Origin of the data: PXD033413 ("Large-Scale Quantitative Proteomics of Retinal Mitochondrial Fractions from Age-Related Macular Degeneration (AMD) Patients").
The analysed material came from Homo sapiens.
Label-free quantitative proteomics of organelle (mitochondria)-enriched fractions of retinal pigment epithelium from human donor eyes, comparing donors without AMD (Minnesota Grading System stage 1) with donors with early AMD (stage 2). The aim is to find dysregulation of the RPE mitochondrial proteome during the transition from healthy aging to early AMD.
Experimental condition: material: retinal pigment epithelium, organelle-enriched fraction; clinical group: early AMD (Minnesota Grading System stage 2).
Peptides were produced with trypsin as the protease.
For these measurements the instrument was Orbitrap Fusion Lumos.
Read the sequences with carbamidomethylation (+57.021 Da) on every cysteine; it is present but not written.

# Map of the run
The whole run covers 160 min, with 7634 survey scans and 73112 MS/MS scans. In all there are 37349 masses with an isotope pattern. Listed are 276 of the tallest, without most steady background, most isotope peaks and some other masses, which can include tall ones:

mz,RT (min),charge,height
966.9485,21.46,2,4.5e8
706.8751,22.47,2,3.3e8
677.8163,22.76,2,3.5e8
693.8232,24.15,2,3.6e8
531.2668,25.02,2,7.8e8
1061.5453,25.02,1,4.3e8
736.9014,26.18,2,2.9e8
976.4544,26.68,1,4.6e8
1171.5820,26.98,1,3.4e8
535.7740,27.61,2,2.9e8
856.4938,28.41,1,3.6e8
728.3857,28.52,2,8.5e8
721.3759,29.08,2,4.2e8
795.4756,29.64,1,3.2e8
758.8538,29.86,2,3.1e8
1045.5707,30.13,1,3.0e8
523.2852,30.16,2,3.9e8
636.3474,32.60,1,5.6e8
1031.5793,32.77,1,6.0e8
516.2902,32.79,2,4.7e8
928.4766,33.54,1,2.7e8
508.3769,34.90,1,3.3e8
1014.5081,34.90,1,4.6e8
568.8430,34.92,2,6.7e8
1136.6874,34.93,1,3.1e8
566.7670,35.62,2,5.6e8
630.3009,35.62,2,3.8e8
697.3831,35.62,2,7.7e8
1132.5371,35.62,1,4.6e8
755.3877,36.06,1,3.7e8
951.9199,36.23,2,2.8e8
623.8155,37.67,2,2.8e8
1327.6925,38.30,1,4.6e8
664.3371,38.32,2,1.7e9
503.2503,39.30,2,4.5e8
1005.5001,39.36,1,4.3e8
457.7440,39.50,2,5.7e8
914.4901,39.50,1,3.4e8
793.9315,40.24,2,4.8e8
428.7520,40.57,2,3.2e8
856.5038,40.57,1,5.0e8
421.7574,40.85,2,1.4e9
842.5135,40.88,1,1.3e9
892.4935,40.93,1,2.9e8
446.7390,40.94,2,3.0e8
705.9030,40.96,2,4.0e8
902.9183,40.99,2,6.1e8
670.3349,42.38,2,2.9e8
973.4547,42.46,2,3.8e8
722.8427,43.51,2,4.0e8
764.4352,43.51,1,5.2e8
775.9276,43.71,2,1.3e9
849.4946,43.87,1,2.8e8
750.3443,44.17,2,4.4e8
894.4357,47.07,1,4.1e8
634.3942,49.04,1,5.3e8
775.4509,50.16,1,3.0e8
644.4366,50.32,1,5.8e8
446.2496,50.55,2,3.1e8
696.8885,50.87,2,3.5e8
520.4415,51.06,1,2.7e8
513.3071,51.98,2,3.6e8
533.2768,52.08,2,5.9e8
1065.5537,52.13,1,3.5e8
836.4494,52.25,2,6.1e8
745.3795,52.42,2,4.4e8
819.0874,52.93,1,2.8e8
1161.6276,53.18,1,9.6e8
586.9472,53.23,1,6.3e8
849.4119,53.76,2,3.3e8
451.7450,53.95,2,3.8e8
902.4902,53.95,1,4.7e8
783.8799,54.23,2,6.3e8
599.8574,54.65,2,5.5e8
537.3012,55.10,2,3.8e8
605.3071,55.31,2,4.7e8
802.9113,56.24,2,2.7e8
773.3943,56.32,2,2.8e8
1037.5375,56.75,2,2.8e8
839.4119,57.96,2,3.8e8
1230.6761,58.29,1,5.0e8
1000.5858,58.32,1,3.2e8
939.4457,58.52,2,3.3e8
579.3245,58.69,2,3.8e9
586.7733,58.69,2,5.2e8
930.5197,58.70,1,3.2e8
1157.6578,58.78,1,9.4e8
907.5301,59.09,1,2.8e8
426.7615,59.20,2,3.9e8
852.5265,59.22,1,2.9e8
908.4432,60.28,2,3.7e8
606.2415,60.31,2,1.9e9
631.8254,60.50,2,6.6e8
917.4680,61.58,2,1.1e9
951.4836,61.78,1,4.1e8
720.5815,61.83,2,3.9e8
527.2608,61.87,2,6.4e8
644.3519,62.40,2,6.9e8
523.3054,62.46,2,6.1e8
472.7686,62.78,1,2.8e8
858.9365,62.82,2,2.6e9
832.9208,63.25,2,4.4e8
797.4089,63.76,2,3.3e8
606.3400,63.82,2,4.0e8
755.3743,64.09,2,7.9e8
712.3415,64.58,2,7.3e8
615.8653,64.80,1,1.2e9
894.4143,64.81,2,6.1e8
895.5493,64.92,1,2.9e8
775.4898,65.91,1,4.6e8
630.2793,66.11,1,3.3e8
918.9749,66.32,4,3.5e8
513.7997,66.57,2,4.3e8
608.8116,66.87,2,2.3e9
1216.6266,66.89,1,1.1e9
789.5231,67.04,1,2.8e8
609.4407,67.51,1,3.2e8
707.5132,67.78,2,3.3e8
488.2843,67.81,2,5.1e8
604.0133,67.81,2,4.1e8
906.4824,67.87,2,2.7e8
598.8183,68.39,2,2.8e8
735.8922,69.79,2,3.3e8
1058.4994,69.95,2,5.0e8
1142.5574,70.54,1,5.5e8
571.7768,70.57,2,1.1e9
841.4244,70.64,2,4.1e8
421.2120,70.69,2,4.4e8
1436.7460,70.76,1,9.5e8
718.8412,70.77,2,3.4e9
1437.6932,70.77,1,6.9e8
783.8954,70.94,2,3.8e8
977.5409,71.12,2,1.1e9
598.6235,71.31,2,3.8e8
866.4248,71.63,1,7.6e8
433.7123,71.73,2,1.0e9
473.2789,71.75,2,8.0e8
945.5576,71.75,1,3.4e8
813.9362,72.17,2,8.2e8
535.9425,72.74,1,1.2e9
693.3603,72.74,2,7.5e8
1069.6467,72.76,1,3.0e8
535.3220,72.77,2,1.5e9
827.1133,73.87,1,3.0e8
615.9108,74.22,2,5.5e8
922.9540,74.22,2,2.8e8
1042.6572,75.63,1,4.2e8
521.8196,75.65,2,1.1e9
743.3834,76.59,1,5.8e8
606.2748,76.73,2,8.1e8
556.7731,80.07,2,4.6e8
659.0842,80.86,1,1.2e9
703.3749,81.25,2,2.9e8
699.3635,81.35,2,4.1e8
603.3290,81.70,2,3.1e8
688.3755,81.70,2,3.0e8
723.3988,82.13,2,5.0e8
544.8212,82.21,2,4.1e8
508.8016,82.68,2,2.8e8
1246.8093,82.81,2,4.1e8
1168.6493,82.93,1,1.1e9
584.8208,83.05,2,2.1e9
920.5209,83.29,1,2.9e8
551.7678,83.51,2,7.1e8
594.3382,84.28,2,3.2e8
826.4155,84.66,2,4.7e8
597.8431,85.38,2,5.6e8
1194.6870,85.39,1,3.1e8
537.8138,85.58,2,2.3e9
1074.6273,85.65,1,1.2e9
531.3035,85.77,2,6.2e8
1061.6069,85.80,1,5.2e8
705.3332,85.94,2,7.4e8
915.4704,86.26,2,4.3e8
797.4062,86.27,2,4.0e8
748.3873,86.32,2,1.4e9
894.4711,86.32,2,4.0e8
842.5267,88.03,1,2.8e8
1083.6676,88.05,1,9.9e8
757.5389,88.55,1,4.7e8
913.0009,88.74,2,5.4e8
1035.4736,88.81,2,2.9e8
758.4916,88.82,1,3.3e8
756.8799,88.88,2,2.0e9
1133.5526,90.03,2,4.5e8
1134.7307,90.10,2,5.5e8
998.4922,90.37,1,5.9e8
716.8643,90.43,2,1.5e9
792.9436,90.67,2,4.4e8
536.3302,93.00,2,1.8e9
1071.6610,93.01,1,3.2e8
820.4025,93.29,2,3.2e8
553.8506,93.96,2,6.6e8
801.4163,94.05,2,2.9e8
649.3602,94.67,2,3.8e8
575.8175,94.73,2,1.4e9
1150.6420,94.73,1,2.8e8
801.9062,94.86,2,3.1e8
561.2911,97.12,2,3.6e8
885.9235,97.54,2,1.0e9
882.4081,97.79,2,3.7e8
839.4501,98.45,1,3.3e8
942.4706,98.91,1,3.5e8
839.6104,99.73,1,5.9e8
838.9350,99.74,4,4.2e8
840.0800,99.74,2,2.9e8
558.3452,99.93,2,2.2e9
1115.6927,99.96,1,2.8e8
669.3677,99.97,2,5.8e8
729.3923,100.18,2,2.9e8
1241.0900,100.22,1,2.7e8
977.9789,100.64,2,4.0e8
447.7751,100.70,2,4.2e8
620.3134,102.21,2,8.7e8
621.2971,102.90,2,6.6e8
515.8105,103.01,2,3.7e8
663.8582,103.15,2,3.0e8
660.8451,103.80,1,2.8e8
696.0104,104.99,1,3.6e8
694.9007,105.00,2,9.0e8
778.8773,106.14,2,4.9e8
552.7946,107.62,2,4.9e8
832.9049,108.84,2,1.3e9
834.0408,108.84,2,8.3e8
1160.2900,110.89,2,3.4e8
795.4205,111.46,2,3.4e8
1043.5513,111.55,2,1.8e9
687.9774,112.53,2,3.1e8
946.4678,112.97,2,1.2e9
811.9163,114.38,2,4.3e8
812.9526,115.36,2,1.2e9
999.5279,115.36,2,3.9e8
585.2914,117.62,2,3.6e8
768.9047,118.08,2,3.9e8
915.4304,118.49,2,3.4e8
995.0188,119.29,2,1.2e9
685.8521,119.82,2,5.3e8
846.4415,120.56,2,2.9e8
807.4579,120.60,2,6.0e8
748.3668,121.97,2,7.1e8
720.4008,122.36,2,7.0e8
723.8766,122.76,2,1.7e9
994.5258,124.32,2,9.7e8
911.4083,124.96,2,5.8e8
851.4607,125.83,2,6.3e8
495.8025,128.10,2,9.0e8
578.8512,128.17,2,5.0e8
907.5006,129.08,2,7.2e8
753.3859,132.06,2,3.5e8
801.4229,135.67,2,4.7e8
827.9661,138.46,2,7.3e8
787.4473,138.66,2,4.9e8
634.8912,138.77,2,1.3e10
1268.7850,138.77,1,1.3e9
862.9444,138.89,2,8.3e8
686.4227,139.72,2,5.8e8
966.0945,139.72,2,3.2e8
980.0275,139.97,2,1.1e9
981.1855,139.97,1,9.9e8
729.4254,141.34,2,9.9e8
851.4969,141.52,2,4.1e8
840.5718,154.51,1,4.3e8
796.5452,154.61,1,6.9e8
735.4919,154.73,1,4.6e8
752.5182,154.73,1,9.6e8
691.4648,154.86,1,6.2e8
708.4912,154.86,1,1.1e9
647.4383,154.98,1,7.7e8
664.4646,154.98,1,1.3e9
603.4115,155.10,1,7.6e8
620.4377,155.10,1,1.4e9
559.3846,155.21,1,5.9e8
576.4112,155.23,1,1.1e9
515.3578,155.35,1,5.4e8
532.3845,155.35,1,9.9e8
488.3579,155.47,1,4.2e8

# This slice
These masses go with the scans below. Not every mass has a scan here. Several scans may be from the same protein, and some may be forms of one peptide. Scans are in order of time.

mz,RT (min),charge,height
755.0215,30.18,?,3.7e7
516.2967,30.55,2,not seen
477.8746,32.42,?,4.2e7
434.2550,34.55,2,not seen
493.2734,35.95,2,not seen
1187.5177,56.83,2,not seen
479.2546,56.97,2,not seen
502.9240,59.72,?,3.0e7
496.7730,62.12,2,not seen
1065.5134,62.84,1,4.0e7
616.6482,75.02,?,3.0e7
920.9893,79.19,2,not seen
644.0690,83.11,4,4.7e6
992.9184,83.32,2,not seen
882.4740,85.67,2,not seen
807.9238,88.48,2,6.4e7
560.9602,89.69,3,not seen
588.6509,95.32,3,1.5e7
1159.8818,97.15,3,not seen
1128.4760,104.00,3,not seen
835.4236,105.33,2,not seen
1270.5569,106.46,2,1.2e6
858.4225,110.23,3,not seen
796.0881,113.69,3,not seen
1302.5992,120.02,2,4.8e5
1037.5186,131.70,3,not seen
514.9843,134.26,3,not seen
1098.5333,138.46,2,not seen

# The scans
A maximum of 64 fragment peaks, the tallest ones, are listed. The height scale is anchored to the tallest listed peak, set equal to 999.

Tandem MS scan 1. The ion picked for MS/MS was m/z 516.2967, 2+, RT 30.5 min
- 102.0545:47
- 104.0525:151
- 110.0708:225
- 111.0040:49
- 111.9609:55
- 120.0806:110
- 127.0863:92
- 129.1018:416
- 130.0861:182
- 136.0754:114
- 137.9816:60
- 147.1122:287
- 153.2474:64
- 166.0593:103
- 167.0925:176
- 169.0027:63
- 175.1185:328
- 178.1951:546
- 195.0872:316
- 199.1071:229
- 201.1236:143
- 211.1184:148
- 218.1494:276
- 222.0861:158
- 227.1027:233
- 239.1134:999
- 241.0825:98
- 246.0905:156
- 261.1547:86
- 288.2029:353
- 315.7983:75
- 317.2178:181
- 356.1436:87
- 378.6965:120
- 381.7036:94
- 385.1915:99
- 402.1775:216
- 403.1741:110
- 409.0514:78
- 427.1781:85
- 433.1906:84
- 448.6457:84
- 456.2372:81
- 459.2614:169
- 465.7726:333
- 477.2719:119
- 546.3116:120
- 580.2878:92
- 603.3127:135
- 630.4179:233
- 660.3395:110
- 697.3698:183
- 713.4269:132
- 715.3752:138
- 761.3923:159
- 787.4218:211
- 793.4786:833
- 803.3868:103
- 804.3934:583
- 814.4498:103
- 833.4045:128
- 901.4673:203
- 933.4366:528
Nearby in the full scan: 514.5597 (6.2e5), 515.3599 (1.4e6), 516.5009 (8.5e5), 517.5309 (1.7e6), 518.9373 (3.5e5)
Assignment: THYITVVAK, probability 99%
Source protein: Cadherin-related family member 1 (CDHR1, Q96JP9)
Peak labels: 110.0708 = Imm-H; 129.1018 = y1-H2O; 130.0861 = y1-NH3; 136.0754 = Imm-Y; 147.1122 = y1; 201.1236 = y2-NH3; 211.1184 = a2; 218.1494 = y2; 239.1134 = b2; 317.2178 = y3; 402.1775 = b3; 465.7726 = y8++; 477.2719 = internal-YITV; 630.4179 = y6; 697.3698 = b6-H2O; 715.3752 = b6; 793.4786 = y7; 814.4498 = b7

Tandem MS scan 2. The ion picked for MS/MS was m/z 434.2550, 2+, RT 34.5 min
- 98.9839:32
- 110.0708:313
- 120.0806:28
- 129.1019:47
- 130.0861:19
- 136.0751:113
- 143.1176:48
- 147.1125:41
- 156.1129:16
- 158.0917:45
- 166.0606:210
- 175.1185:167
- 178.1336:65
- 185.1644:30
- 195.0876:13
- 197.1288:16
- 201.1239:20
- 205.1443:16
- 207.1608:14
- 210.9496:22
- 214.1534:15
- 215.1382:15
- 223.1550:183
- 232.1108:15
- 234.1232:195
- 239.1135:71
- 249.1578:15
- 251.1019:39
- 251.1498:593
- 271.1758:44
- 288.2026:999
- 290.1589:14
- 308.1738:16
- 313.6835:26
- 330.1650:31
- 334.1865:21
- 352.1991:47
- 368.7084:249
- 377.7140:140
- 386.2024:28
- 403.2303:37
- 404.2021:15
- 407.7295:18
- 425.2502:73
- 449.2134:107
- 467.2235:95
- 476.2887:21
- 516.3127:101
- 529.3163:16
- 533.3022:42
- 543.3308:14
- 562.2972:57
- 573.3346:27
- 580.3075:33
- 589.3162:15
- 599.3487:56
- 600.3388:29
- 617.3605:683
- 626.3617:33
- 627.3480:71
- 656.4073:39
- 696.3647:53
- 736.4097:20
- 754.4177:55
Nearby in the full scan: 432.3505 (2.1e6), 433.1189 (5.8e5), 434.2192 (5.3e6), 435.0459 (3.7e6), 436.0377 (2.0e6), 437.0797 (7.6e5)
Assignment: LHTLDLR, probability 99%
Source protein: Chondroadherin-like protein (CHADL, Q6NUI6) (or a close relative)
Peak labels: 110.0708 = Imm-H; 158.0917 = y1-NH3; 175.1185 = y1; 197.1288 = internal-TL-H2O; 215.1382 = internal-TL; 223.1550 = a2; 239.1135 = internal-HT; 251.1498 = b2; 271.1758 = y2-NH3; 288.2026 = y2; 330.1650 = internal-TLD; 334.1865 = b3-H2O; 352.1991 = b3; 368.7084 = y6-H2O++; 377.7140 = y6++; 386.2024 = y3-NH3; 403.2303 = y3; 425.2502 = p-H2O++; 467.2235 = internal-HTLD; 516.3127 = y4; 562.2972 = b5-H2O; 580.3075 = b5; 599.3487 = y5-H2O; 600.3388 = y5-NH3; 617.3605 = y5; 736.4097 = y6-H2O; 754.4177 = y6

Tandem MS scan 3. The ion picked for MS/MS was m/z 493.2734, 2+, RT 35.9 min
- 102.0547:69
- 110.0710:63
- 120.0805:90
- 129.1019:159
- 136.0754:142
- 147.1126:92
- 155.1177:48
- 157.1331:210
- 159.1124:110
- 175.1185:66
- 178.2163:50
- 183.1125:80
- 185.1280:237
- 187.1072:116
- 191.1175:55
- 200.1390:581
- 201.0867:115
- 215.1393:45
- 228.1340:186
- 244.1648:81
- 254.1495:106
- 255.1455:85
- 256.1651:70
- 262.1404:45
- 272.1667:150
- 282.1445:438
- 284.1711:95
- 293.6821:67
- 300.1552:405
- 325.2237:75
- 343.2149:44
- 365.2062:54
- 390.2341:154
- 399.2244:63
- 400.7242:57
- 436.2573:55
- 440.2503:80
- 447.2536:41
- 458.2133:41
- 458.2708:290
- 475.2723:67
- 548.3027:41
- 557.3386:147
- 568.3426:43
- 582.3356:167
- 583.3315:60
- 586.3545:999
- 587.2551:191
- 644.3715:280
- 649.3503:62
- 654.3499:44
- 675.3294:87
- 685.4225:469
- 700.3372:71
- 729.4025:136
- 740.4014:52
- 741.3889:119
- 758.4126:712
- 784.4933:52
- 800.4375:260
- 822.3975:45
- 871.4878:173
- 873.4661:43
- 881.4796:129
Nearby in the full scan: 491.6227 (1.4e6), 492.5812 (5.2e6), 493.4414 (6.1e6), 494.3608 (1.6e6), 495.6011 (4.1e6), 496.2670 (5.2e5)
Assignment: NLNSVSVPR, probability 99%
Source protein: Hepatocyte growth factor receptor (MET, P08581)
Peak labels: 175.1185 = y1; 200.1390 = a2; 228.1340 = b2; 255.1455 = y2-NH3; 458.2708 = y4; 557.3386 = y5; 644.3715 = y6; 740.4014 = y7-H2O; 741.3889 = y7-NH3; 758.4126 = y7

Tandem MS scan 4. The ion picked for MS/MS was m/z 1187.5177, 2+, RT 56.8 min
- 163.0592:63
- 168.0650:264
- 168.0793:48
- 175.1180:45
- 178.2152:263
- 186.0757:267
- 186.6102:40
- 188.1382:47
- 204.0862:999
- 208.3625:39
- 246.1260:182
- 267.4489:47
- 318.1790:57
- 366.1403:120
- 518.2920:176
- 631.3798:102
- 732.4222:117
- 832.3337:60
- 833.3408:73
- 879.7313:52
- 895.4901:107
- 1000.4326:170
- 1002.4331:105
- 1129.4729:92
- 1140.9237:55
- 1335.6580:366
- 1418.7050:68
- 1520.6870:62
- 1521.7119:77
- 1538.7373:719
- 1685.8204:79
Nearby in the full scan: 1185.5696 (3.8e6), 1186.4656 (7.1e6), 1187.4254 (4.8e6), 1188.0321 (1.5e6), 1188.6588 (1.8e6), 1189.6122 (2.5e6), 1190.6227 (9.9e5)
Assignment: YYNYTLSINGK, glycosylated (about 1038 Da of glycan, composition uncertain), probability 90%
Source protein: N-acetylglucosamine-6-sulfatase (GNS, P15586)
Peak labels: 168.0650 = HexNAc-2H2O; 186.0757 = HexNAc-H2O; 204.0862 = HexNAc; 318.1790 = y3; 366.1403 = HexHexNAc; 518.2920 = y5; 631.3798 = y6; 732.4222 = y7; 895.4901 = y8; 1335.6580 = Y0; 1538.7373 = Y1

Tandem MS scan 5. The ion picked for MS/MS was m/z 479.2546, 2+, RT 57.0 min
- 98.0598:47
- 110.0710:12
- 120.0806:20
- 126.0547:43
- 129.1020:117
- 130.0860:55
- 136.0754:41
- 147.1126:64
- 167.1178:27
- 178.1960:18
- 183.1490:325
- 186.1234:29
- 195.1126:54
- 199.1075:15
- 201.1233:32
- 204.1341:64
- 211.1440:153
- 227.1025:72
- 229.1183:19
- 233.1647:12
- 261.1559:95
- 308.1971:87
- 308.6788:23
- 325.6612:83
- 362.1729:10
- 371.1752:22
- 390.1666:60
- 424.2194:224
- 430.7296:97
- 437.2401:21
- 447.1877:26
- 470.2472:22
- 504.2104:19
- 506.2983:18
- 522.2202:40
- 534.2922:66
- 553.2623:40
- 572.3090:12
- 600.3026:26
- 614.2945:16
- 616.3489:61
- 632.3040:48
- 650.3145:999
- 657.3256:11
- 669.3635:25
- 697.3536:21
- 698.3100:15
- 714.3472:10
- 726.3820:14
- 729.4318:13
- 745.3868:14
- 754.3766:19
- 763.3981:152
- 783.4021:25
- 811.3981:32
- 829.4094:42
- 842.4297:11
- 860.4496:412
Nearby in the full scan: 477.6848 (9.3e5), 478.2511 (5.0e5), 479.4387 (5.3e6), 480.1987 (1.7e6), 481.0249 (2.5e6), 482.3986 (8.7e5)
Assignment: PPLPEYGGK, probability 99%
Source protein: ATP synthase peripheral stalk subunit b, mitochondrial (ATP5PB, P24539)
Peak labels: 129.1020 = y1-H2O; 130.0860 = y1-NH3; 136.0754 = Imm-Y; 147.1126 = y1; 167.1178 = a2; 183.1490 = internal-PL-CO; 186.1234 = y2-H2O; 195.1126 = b2; 199.1075 = internal-PE-CO; 204.1341 = y2; 211.1440 = internal-PL; 227.1025 = internal-PE; 261.1559 = y3; 308.1971 = b3; 325.6612 = y6++; 390.1666 = internal-PEY; 424.2194 = y4; 430.7296 = y8++; 437.2401 = internal-PLPE; 447.1877 = internal-PEYG; 470.2472 = p-H2O++; 504.2104 = internal-PEYGG; 506.2983 = a5; 534.2922 = b5; 553.2623 = y5; 600.3026 = internal-PLPEY; 632.3040 = y6-H2O; 650.3145 = y6; 657.3256 = internal-PLPEYG; 669.3635 = a6; 697.3536 = b6; 726.3820 = a7; 745.3868 = y7-H2O; 754.3766 = b7; 763.3981 = y7; 783.4021 = a8; 811.3981 = b8; 860.4496 = y8

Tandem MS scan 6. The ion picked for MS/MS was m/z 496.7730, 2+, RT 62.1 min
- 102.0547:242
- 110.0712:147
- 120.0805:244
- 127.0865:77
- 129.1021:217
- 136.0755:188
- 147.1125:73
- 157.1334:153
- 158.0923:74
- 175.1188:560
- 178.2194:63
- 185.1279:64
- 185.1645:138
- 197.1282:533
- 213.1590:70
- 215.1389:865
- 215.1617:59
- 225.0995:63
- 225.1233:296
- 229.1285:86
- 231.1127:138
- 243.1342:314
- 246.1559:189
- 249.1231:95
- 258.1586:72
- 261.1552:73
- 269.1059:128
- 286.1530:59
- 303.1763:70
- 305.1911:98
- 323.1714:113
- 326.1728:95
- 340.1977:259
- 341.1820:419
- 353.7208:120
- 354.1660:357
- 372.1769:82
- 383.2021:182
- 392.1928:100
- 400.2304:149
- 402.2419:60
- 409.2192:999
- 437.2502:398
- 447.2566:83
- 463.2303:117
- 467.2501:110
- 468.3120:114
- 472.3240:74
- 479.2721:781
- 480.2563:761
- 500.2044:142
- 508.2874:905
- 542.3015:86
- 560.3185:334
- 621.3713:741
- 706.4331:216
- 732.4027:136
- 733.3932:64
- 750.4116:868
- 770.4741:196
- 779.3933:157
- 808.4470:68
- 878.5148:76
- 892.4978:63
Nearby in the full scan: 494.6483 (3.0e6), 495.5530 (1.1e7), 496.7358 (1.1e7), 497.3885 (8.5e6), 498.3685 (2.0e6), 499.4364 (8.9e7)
Assignment: ELELVYAR, probability 99%
Source protein: Major vault protein (MVP, Q14764)
Peak labels: 102.0547 = a1; 136.0755 = Imm-Y; 158.0923 = y1-NH3; 175.1188 = y1; 185.1645 = internal-LV-CO; 213.1590 = internal-LV; 215.1389 = a2; 225.1233 = b2-H2O; 229.1285 = y2-NH3; 243.1342 = b2; 246.1559 = y2; 354.1660 = b3-H2O; 372.1769 = b3; 392.1928 = y3-NH3; 409.2192 = y3; 447.2566 = internal-LVYA; 467.2501 = b4-H2O; 508.2874 = y4; 621.3713 = y5; 732.4027 = y6-H2O; 733.3932 = y6-NH3; 750.4116 = y6

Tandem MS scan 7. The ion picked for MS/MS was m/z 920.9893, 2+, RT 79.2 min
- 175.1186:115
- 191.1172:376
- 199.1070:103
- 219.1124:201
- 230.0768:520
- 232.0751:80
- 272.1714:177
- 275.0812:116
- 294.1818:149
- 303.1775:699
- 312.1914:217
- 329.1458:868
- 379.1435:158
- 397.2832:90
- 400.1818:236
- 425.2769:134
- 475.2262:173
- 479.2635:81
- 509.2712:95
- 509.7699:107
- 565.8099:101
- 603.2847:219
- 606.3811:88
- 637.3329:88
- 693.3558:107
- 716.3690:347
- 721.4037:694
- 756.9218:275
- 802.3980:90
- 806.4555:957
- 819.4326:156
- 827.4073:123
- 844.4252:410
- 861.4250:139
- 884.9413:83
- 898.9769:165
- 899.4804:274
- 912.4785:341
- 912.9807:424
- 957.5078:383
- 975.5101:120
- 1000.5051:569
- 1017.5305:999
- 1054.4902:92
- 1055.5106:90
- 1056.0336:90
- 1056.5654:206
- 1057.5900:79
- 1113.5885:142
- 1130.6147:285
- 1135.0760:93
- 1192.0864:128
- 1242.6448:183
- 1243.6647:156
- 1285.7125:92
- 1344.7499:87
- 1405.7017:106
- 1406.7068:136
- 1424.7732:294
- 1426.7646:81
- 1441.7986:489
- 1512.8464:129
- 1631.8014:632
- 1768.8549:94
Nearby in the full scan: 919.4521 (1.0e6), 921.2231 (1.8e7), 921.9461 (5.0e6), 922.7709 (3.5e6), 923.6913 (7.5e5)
Assignment: NDVAPTIIPTPMYRPR, probability 99%
Source protein: Cadherin-3 (CDH3, P22223)
Peak labels: 175.1186 = y1; 199.1070 = internal-PT; 230.0768 = b2; 272.1714 = y2; 294.1818 = internal-PTI-H2O; 312.1914 = internal-PTI; 329.1458 = b3; 400.1818 = b4; 425.2769 = internal-PTII; 509.2712 = y8++; 509.7699 = y8++ iso1; 565.8099 = y9++; 693.3558 = b7-H2O; 721.4037 = y12++; 756.9218 = y13++; 802.3980 = y6-NH3; 806.4555 = y14++; 819.4326 = y6; 912.4785 = p-NH3++; 912.9807 = p-NH3++ iso1; 1000.5051 = y8-NH3; 1017.5305 = y8; 1113.5885 = y9-NH3; 1130.6147 = y9; 1344.7499 = y11; 1424.7732 = y12-NH3; 1441.7986 = y12; 1512.8464 = y13

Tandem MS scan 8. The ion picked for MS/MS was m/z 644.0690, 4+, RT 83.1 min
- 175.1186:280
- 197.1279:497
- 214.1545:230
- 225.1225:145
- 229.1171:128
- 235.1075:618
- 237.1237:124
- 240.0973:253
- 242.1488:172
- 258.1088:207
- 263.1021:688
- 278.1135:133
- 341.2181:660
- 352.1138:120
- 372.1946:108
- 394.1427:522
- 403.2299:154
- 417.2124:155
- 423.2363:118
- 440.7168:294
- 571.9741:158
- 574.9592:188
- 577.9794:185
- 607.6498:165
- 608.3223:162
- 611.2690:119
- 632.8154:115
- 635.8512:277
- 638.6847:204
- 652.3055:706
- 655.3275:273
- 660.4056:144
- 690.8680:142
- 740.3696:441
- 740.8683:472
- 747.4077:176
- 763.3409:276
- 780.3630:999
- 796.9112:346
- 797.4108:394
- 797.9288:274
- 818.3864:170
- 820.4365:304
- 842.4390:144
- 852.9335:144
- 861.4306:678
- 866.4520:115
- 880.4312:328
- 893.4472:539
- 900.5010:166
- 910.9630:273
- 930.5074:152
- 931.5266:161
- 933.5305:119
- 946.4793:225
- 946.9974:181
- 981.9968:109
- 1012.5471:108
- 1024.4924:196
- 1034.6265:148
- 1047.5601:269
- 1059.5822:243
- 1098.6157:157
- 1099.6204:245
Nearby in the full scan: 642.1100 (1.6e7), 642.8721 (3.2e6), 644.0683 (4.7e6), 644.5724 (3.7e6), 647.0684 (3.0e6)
Assignment: [Glu->pyro-Glu]-EIEQEAAVELSQLRDPQHDLDR, probability 55%
Source protein: Cytochrome b-c1 complex subunit Rieske, mitochondrial (UQCRFS1, P47985), if the peptide is right
Peak labels: 175.1186 = y1; 197.1279 = a2; 225.1225 = b2; 242.1488 = internal-AAV; 403.2299 = y3; 440.7168 = y7++; 607.6498 = y15+++; 611.2690 = b5; 632.8154 = y10++; 655.3275 = y5; 740.3696 = y12++; 740.8683 = y12++ iso1; 796.9112 = y13++; 797.4108 = y13++ iso1; 852.9335 = y14-NH3++; 861.4306 = y14++; 880.4312 = y7; 910.9630 = y15++; 946.4793 = y16++; 981.9968 = y17++

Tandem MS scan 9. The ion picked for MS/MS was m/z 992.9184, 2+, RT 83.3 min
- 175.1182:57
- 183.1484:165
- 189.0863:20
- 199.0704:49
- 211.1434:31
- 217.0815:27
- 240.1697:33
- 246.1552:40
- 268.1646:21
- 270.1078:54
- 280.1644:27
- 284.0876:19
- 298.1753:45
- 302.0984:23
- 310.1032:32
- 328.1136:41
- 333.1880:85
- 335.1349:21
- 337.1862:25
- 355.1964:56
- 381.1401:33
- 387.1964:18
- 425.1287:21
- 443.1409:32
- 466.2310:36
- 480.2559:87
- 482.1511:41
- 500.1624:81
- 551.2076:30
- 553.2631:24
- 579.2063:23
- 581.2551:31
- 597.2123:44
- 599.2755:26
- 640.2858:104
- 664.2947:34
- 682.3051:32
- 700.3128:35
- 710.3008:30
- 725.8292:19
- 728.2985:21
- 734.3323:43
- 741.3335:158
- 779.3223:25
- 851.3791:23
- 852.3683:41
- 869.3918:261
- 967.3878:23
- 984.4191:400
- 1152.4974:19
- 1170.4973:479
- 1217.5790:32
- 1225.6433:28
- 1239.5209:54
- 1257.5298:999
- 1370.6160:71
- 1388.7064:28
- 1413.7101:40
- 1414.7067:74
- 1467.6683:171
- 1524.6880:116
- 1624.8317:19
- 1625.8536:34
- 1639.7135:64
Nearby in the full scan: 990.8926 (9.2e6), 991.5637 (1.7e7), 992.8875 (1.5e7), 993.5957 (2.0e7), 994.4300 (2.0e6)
Assignment: unidentified

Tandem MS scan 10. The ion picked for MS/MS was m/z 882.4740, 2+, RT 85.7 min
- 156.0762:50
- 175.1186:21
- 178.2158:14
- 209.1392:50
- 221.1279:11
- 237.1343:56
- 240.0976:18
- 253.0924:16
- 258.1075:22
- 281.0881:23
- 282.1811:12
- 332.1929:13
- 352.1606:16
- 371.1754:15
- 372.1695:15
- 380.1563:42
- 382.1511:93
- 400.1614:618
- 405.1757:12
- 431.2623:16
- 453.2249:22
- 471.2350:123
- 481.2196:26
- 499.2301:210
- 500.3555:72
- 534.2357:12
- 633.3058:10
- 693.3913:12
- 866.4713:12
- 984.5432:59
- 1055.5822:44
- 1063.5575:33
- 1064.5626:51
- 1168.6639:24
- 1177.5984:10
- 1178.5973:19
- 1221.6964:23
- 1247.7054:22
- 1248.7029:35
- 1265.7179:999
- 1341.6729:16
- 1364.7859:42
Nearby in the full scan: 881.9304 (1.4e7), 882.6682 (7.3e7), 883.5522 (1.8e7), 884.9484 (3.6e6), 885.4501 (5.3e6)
Assignment: FDHVPLATPNGDVLIR, probability 90%
Source protein: ATP-binding cassette sub-family D member 3 (ABCD3, P28288)
Peak labels: 175.1186 = y1; 209.1392 = internal-HV-CO; 237.1343 = internal-HV; 253.0924 = internal-DH; 282.1811 = internal-PLA; 352.1606 = internal-DHV; 372.1695 = a3; 382.1511 = b3-H2O; 400.1614 = b3; 471.2350 = a4; 481.2196 = b4-H2O; 499.2301 = b4; 500.3555 = y4; 866.4713 = y8-NH3; 984.5432 = y9; 1055.5822 = y10; 1168.6639 = y11; 1247.7054 = y12-H2O; 1248.7029 = y12-NH3; 1265.7179 = y12; 1364.7859 = y13
Probable co-eluting peptide: SSTFYNPCIYVVANK (2+, m/z 881.93): 332.1929 = y3; 431.2623 = y4; 693.3913 = y6; 1063.5575 = y9; 1177.5984 = y10

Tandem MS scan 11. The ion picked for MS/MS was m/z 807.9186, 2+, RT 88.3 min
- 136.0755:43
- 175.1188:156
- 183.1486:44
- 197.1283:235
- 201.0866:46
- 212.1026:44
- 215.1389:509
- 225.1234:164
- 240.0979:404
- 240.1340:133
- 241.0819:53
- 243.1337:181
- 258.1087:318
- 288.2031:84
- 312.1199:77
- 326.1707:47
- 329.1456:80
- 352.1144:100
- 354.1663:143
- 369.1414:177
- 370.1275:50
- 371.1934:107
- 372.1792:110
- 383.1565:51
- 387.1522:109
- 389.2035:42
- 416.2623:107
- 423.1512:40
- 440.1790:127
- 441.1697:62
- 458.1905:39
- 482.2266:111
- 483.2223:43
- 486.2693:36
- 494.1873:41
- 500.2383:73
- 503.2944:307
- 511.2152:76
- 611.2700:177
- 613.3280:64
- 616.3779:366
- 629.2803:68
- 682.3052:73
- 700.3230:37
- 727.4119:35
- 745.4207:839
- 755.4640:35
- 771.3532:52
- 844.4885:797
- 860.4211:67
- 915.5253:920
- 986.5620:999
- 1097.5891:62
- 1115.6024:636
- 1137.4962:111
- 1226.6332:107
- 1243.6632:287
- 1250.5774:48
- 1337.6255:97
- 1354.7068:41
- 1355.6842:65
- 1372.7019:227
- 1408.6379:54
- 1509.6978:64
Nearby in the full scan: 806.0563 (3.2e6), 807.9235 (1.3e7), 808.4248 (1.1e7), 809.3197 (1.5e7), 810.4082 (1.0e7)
Assignment: EIEQEAAVELSQLR, probability 99%
Source protein: Cytochrome b-c1 complex subunit Rieske, mitochondrial (UQCRFS1, P47985)
Peak labels: 175.1188 = y1; 201.0866 = internal-EA; 215.1389 = a2; 225.1234 = b2-H2O; 240.0979 = internal-EQ-H2O; 243.1337 = b2; 258.1087 = internal-EQ; 288.2031 = y2; 329.1456 = internal-QEA; 354.1663 = b3-H2O; 369.1414 = internal-EQE-H2O; 371.1934 = internal-IEQ; 372.1792 = b3; 387.1522 = internal-EQE; 416.2623 = y3; 458.1905 = internal-EQEA; 482.2266 = b4-H2O; 486.2693 = y4-NH3; 500.2383 = b4; 503.2944 = y4; 611.2700 = b5-H2O; 613.3280 = y11-H2O++; 616.3779 = y5; 629.2803 = b5; 682.3052 = b6-H2O; 727.4119 = y6-H2O; 745.4207 = y6; 771.3532 = b7; 844.4885 = y7; 915.5253 = y8; 986.5620 = y9; 1097.5891 = y10-H2O; 1115.6024 = y10; 1226.6332 = y11-NH3; 1243.6632 = y11; 1354.7068 = y12-H2O; 1355.6842 = y12-NH3; 1372.7019 = y12

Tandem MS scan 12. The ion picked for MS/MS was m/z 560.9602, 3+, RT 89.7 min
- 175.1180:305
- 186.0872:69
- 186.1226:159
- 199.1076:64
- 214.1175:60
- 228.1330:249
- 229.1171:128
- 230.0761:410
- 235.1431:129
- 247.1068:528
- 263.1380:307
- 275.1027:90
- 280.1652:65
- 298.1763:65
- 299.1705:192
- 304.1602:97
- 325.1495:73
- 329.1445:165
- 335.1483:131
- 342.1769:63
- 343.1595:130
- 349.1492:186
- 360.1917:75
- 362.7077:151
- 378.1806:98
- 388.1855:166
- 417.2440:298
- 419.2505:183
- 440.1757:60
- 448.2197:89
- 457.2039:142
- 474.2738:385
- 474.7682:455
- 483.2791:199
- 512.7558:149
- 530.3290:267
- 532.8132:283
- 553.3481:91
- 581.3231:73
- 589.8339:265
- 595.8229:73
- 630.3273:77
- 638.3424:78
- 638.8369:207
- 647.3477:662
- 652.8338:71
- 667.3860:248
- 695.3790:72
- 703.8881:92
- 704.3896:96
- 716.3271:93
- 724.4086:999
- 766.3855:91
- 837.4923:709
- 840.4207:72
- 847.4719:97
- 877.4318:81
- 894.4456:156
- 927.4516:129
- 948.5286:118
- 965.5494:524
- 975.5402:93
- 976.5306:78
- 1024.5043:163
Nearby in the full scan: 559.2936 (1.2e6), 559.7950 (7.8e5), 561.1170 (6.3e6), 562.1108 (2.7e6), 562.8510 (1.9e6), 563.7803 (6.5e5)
Assignment: [Glu->pyro-Glu]-EYLDNVQLGHILER, probability 75%
Source protein: ATP-binding cassette sub-family D member 3 (ABCD3, P28288), if the peptide is right
Peak labels: 175.1180 = y1; 186.1226 = internal-NV-CO; 214.1175 = internal-NV; 228.1330 = internal-VQ; 229.1171 = internal-LD; 230.0761 = internal-DN; 247.1068 = a2; 275.1027 = b2; 299.1705 = internal-QLG; 304.1602 = y2; 329.1445 = internal-DNV; 342.1769 = internal-NVQ; 343.1595 = internal-LDN; 360.1917 = a3; 362.7077 = y6++; 388.1855 = b3; 417.2440 = y3; 419.2505 = y7++; 457.2039 = internal-DNVQ; 474.2738 = y8-H2O++; 474.7682 = y8-NH3++; 483.2791 = y8++; 530.3290 = y4; 532.8132 = y9++; 581.3231 = y10-NH3++; 589.8339 = y10++; 638.3424 = y11-H2O++; 638.8369 = y11-NH3++; 647.3477 = y11++; 667.3860 = y5; 695.3790 = y12-NH3++; 703.8881 = y12++; 704.3896 = y12++ iso1; 716.3271 = b6; 724.4086 = y6; 837.4923 = y7; 948.5286 = y8-NH3; 965.5494 = y8

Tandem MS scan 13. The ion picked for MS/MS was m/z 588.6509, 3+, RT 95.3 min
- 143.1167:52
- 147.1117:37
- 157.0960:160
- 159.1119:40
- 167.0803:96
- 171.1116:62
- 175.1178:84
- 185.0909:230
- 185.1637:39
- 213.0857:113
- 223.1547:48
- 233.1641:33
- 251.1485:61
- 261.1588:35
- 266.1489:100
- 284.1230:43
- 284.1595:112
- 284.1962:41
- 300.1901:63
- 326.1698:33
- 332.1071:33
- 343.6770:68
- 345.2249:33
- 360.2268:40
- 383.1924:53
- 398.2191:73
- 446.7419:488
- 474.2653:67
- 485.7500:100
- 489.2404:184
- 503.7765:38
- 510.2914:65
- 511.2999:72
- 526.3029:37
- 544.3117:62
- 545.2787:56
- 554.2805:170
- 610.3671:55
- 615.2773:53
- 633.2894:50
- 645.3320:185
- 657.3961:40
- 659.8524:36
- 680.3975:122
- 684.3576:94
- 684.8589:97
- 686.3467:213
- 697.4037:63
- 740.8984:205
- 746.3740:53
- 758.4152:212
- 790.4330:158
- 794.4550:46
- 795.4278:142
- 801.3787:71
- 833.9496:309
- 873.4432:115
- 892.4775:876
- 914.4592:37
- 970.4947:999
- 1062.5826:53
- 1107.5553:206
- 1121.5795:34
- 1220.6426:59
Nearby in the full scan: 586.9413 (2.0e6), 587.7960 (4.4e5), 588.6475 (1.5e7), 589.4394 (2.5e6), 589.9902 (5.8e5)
Assignment: PSVLFLHPDLGVGGAER, probability 99%
Source protein: Alpha-1,3/1,6-mannosyltransferase ALG2 (ALG2, Q9H553)
Peak labels: 143.1167 = internal-LG-CO; 157.0960 = a2; 167.0803 = b2-H2O; 171.1116 = internal-LG; 175.1178 = y1; 185.0909 = b2; 213.0857 = internal-PD; 223.1547 = internal-LH-CO; 233.1641 = internal-LF-CO; 251.1485 = internal-LH; 261.1588 = internal-LF; 266.1489 = b3-H2O; 284.1595 = b3; 300.1901 = internal-SVL; 326.1698 = internal-PDL; 360.2268 = internal-VLF; 383.1924 = internal-PDLG; 398.2191 = internal-FLH; 485.7500 = y10++; 489.2404 = y5; 503.7765 = b9++; 511.2999 = internal-LFLH; 526.3029 = b5-H2O; 544.3117 = b5; 545.2787 = y11-H2O++; 554.2805 = y11++; 645.3320 = y7; 657.3961 = b6; 684.3576 = y13++; 684.8589 = y13++ iso1; 740.8984 = y14++; 758.4152 = y8; 790.4330 = y15++; 794.4550 = b7; 833.9496 = y16++; 873.4432 = y9; 970.4947 = y10; 1107.5553 = y11; 1220.6426 = y12

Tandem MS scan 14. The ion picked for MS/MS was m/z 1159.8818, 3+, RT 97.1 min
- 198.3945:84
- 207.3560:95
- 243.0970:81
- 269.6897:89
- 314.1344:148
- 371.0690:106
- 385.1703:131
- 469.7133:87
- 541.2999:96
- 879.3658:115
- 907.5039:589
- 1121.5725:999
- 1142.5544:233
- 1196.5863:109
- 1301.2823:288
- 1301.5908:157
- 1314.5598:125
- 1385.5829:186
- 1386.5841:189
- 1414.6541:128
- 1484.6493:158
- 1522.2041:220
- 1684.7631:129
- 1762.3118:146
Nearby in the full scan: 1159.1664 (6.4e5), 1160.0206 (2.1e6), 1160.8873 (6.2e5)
Assignment: unknown

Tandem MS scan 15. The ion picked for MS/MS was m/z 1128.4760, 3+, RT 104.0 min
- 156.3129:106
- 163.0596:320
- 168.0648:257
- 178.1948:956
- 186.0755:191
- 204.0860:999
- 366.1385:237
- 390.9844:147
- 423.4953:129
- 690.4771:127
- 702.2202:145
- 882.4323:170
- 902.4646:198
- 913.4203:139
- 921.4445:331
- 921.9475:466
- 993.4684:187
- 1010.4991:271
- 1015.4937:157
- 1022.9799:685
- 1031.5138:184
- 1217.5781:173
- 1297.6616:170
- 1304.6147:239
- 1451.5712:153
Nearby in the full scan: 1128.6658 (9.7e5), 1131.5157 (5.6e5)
Assignment: TPMTN[Glycan:HexNAc2Hex7]SSIQFLDNAFR selected as M+1, probability 90%
Source protein: N-acetylglucosamine-6-sulfatase (GNS, P15586)
Peak labels: 168.0648 = HexNAc-2H2O; 186.0755 = HexNAc-H2O; 204.0860 = HexNAc; 366.1385 = HexHexNAc; 882.4323 = y7; 921.4445 = Y0++; 921.9475 = Y0++ iso1; 993.4684 = y8-NH3; 1010.4991 = y8; 1022.9799 = Y1++; 1297.6616 = y11

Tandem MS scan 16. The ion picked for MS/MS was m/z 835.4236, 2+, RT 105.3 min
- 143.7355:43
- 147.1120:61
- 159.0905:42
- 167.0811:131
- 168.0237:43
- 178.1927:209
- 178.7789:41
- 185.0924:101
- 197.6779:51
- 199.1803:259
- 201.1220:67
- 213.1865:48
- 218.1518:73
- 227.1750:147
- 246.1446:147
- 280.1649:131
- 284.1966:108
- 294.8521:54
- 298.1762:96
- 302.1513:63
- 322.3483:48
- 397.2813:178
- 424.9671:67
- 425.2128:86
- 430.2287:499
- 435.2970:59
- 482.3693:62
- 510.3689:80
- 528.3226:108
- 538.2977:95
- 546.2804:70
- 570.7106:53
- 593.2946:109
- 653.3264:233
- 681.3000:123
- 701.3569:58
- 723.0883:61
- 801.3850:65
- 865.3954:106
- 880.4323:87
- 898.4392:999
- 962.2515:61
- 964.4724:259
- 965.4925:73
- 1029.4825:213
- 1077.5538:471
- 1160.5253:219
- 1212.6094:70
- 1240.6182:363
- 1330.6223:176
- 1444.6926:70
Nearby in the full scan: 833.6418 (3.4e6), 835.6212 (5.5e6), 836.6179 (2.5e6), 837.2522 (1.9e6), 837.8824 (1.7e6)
Assignment: SLSHIDPDVLYPSLN, probability 99%
Source protein: Alpha-1,3/1,6-mannosyltransferase ALG2 (ALG2, Q9H553)
Peak labels: 201.1220 = b2; 246.1446 = y2; 280.1649 = internal-PSL-H2O; 298.1762 = internal-PSL; 425.2128 = b4; 430.2287 = y4; 538.2977 = b5; 593.2946 = y5; 653.3264 = b6; 865.3954 = b8; 964.4724 = b9; 1077.5538 = b10; 1240.6182 = b11

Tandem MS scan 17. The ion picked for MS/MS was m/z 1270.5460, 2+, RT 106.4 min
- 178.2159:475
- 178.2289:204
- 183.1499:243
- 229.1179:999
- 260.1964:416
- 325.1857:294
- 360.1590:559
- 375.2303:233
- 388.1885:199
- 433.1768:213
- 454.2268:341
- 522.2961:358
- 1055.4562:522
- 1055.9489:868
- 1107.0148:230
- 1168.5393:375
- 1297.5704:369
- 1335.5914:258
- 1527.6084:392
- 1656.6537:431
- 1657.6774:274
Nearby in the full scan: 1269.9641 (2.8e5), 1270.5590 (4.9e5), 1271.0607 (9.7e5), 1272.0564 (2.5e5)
Assignment: VEMAPLNEEDDEDEDSTVFDIK, probability 90%
Source protein: Membrane protein FAM174B (FAM174B, Q3ZCQ3)
Peak labels: 229.1179 = b2; 260.1964 = y2; 325.1857 = internal-PLN; 360.1590 = b3; 375.2303 = y3; 454.2268 = internal-PLNE; 522.2961 = y4; 1055.4562 = y18++; 1055.9489 = y18++ iso1; 1168.5393 = y10; 1297.5704 = y11; 1527.6084 = y13; 1656.6537 = y14

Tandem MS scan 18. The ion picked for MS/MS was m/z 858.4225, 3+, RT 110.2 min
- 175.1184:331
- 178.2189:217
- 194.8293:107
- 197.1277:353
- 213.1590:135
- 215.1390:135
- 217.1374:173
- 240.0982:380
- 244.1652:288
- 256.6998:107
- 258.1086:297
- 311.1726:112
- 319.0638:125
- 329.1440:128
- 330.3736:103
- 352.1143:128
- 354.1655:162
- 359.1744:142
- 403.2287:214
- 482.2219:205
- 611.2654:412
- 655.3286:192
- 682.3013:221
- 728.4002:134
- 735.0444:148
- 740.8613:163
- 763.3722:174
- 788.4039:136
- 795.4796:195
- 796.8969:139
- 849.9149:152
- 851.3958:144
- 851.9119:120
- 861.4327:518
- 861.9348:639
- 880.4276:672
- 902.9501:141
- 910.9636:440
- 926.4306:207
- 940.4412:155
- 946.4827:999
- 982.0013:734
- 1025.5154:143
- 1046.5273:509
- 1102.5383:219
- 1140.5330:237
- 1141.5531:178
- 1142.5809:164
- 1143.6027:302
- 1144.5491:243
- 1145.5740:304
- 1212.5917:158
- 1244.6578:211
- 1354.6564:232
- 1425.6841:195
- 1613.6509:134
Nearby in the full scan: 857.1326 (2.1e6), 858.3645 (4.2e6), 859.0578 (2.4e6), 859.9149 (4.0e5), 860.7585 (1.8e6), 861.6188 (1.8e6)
Assignment: [Glu->pyro-Glu]-EIEQEAAVELSQLRDPQHDLDR, probability 70%
Source protein: Cytochrome b-c1 complex subunit Rieske, mitochondrial (UQCRFS1, P47985), if the peptide is right
Peak labels: 175.1184 = y1; 197.1277 = a2; 240.0982 = internal-EQ-H2O; 258.1086 = internal-EQ; 329.1440 = internal-QEA; 354.1655 = b3; 403.2287 = y3; 482.2219 = b4; 611.2654 = b5; 682.3013 = b6; 788.4039 = y13-NH3++; 796.8969 = y13++; 861.4327 = y14++; 861.9348 = y14++ iso1; 880.4276 = y7; 910.9636 = y15++; 946.4827 = y16++; 982.0013 = y17++; 1046.5273 = y18++

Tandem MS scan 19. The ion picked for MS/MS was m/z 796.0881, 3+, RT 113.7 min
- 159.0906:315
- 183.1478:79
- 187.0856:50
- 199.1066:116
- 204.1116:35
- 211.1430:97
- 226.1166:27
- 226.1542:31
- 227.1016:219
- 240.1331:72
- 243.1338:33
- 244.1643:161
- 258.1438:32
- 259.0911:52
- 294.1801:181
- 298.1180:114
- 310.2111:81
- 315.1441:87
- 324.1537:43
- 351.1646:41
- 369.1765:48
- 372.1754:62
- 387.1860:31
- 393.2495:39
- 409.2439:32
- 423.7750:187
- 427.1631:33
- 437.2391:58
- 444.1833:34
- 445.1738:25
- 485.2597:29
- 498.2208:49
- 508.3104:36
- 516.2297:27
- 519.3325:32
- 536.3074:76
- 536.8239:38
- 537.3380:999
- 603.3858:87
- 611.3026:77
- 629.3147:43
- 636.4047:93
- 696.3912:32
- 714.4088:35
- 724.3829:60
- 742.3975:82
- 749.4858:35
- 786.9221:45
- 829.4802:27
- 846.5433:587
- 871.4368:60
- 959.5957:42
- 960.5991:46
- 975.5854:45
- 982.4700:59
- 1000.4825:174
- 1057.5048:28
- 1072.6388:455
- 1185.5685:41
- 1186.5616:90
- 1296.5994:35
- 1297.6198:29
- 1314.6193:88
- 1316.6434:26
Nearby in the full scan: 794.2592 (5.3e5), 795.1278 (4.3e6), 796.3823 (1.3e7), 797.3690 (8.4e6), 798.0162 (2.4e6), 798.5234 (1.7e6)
Assignment: EKEELIEEWQPEPLVPPVPK, probability 99%
Source protein: Serine palmitoyltransferase 1 (SPTLC1, O15269)
Peak labels: 159.0906 = Imm-W; 183.1478 = internal-PL-CO; 199.1066 = internal-PE-CO; 211.1430 = internal-PL; 226.1166 = internal-QP; 226.1542 = y2-H2O; 227.1016 = internal-PE; 240.1331 = b2-H2O; 243.1338 = internal-EL; 244.1643 = y2; 258.1438 = b2; 259.0911 = internal-EE; 294.1801 = internal-VPP; 310.2111 = internal-PLV; 315.1441 = internal-WQ; 324.1537 = internal-PEP; 369.1765 = b3-H2O; 372.1754 = internal-EEL; 387.1860 = b3; 393.2495 = internal-VPPV; 423.7750 = y8++; 427.1631 = internal-EEW-H2O; 437.2391 = internal-PEPL; 444.1833 = internal-EWQ; 445.1738 = internal-EEW; 485.2597 = internal-EELI; 498.2208 = b4-H2O; 516.2297 = b4; 536.3074 = internal-PEPLV; 536.8239 = y10++; 537.3380 = y5; 603.3858 = internal-PLVPPV; 611.3026 = b5-H2O; 629.3147 = b5; 636.4047 = y6; 724.3829 = b6-H2O; 742.3975 = b6; 749.4858 = y7; 846.5433 = y8; 871.4368 = b7; 975.5854 = y9; 982.4700 = b8-H2O; 1000.4825 = b8; 1072.6388 = y10; 1186.5616 = b9; 1296.5994 = b10-H2O; 1314.6193 = b10

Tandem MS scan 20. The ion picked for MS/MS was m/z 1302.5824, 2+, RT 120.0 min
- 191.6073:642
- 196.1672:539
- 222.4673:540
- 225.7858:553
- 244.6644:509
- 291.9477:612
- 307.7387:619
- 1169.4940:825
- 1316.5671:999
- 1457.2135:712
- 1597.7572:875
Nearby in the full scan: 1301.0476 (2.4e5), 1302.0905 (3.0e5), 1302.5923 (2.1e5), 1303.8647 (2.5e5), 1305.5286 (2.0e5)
Assignment: VFMGCPGQEPALFSTDNDDFTVR selected as M+1, probability 60%
Source protein: Cadherin-3 (CDH3, P22223), if the peptide is right
Peak labels: 1169.4940 = y10; 1316.5671 = y11; 1597.7572 = y14

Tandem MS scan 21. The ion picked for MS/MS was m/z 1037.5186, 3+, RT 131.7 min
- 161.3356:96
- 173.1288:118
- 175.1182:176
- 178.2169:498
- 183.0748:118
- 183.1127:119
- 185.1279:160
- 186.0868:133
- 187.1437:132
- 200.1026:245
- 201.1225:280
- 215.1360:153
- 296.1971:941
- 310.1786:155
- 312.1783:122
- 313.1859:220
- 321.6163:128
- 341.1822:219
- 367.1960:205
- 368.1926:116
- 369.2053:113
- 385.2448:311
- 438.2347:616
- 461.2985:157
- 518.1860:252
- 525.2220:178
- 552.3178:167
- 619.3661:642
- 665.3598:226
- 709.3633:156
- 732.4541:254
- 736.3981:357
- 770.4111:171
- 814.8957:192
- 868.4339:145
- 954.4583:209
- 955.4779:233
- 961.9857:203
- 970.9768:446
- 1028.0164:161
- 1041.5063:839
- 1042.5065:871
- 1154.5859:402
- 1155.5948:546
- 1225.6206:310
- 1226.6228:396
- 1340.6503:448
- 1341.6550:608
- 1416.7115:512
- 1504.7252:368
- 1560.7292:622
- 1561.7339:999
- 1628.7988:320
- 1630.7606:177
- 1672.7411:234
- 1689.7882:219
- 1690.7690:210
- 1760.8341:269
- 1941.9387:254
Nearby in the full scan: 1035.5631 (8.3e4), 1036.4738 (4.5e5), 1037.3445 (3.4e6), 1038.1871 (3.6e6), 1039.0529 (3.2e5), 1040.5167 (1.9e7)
Assignment: unknown
Part of the spectrum fits: VTIAQGYDALSSMANIAGYK (2+, m/z 1037.02): 201.1225 = b2; 310.1786 = y2; 367.1960 = y3; 385.2448 = b4; 438.2347 = y4; 665.3598 = y6; 736.3981 = y7; 1041.5063 = y10; 1154.5859 = y11; 1225.6206 = y12; 1340.6503 = y13; 1560.7292 = y15

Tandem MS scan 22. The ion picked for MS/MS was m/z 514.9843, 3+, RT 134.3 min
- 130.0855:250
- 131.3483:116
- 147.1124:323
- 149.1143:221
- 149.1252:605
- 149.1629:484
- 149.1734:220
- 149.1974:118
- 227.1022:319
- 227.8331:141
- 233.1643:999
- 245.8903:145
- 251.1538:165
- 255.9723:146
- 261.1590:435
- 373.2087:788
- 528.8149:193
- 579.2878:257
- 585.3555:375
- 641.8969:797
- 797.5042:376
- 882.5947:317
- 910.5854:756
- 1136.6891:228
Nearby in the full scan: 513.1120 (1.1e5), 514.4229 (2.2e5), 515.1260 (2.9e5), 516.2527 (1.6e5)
Assignment: FLLLGLRPFIPEK, probability 99%
Source protein: Cerebral cavernous malformations 2 protein (CCM2, Q9BSQ5)
Peak labels: 130.0855 = y1-NH3; 147.1124 = y1; 227.1022 = internal-PE; 233.1643 = a2; 261.1590 = b2; 373.2087 = y3; 528.8149 = y9++; 585.3555 = y10++; 641.8969 = y11++; 882.5947 = a8; 910.5854 = b8

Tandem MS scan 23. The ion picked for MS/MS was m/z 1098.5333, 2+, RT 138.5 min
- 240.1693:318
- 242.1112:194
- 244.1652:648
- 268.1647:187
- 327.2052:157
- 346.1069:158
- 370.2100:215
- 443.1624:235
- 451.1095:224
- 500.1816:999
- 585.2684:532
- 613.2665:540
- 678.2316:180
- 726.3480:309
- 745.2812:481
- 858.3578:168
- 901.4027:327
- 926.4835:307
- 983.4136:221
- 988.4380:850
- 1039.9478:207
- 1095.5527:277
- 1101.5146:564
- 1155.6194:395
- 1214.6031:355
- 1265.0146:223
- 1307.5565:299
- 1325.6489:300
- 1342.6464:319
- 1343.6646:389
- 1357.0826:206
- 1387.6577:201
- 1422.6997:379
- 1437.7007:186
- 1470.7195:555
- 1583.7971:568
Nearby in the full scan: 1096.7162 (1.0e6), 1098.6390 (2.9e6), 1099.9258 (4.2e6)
Assignment: [Gln->pyro-Glu]-QM[Oxidation]SPGIIQQLLSCSCHLPK, probability 99%
Source protein: Zinc transporter ZIP12 (SLC39A12, Q504Y0)
Peak labels: 244.1652 = y2; 268.1647 = internal-PGI; 346.1069 = b3; 370.2100 = internal-IQQ; 443.1624 = b4; 500.1816 = b5; 585.2684 = a6; 613.2665 = b6; 726.3480 = b7; 901.4027 = y7; 988.4380 = y8; 1095.5527 = b10; 1101.5146 = y9; 1214.6031 = y10; 1325.6489 = y11-NH3; 1342.6464 = y11; 1437.7007 = b13-H2O; 1470.7195 = y12; 1583.7971 = y13

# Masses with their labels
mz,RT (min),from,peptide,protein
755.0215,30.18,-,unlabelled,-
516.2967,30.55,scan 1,THYITVVAK,CDHR1
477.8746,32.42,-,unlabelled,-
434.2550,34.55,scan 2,LHTLDLR,CHADL (or a close relative)
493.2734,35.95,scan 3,NLNSVSVPR,MET
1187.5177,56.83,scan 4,YYNYTLSINGK plus an N-glycan near 1038 Da; its composition is open,GNS
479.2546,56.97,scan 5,PPLPEYGGK,ATP5PB
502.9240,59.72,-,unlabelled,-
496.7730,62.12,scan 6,ELELVYAR,MVP
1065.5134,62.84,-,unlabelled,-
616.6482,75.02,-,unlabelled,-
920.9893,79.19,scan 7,NDVAPTIIPTPMYRPR,CDH3
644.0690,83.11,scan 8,[Glu->pyro-Glu]-EIEQEAAVELSQLRDPQHDLDR (uncertain),"UQCRFS1, if the peptide is right"
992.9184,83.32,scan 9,unlabelled,-
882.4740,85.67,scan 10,FDHVPLATPNGDVLIR,ABCD3
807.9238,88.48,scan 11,EIEQEAAVELSQLR,UQCRFS1
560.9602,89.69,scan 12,[Glu->pyro-Glu]-EYLDNVQLGHILER (uncertain),"ABCD3, if the peptide is right"
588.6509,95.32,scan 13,PSVLFLHPDLGVGGAER,ALG2
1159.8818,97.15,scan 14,unlabelled,-
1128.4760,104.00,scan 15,TPMTN[Glycan:HexNAc2Hex7]SSIQFLDNAFR selected as M+1,GNS
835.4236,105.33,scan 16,SLSHIDPDVLYPSLN,ALG2
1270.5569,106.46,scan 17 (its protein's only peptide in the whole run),VEMAPLNEEDDEDEDSTVFDIK,FAM174B (rests on one peptide)
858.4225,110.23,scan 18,[Glu->pyro-Glu]-EIEQEAAVELSQLRDPQHDLDR (uncertain),"UQCRFS1, if the peptide is right"
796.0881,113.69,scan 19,EKEELIEEWQPEPLVPPVPK,SPTLC1
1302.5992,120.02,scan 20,VFMGCPGQEPALFSTDNDDFTVR selected as M+1 (uncertain),"CDH3, if the peptide is right"
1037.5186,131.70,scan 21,unlabelled,-
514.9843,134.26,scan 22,FLLLGLRPFIPEK,CCM2
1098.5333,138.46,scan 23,[Gln->pyro-Glu]-QM[Oxidation]SPGIIQQLLSCSCHLPK,SLC39A12

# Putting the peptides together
- Scans 4 and 15: 2 peptides of N-acetylglucosamine-6-sulfatase (GNS, P15586). These scans cover residues 181-191 and 275-290 of its 552 residues.
- Scans 13 and 16: 2 peptides of Alpha-1,3/1,6-mannosyltransferase ALG2 (ALG2, Q9H553). These scans cover residues 15-31 and 190-204 of its 416 residues.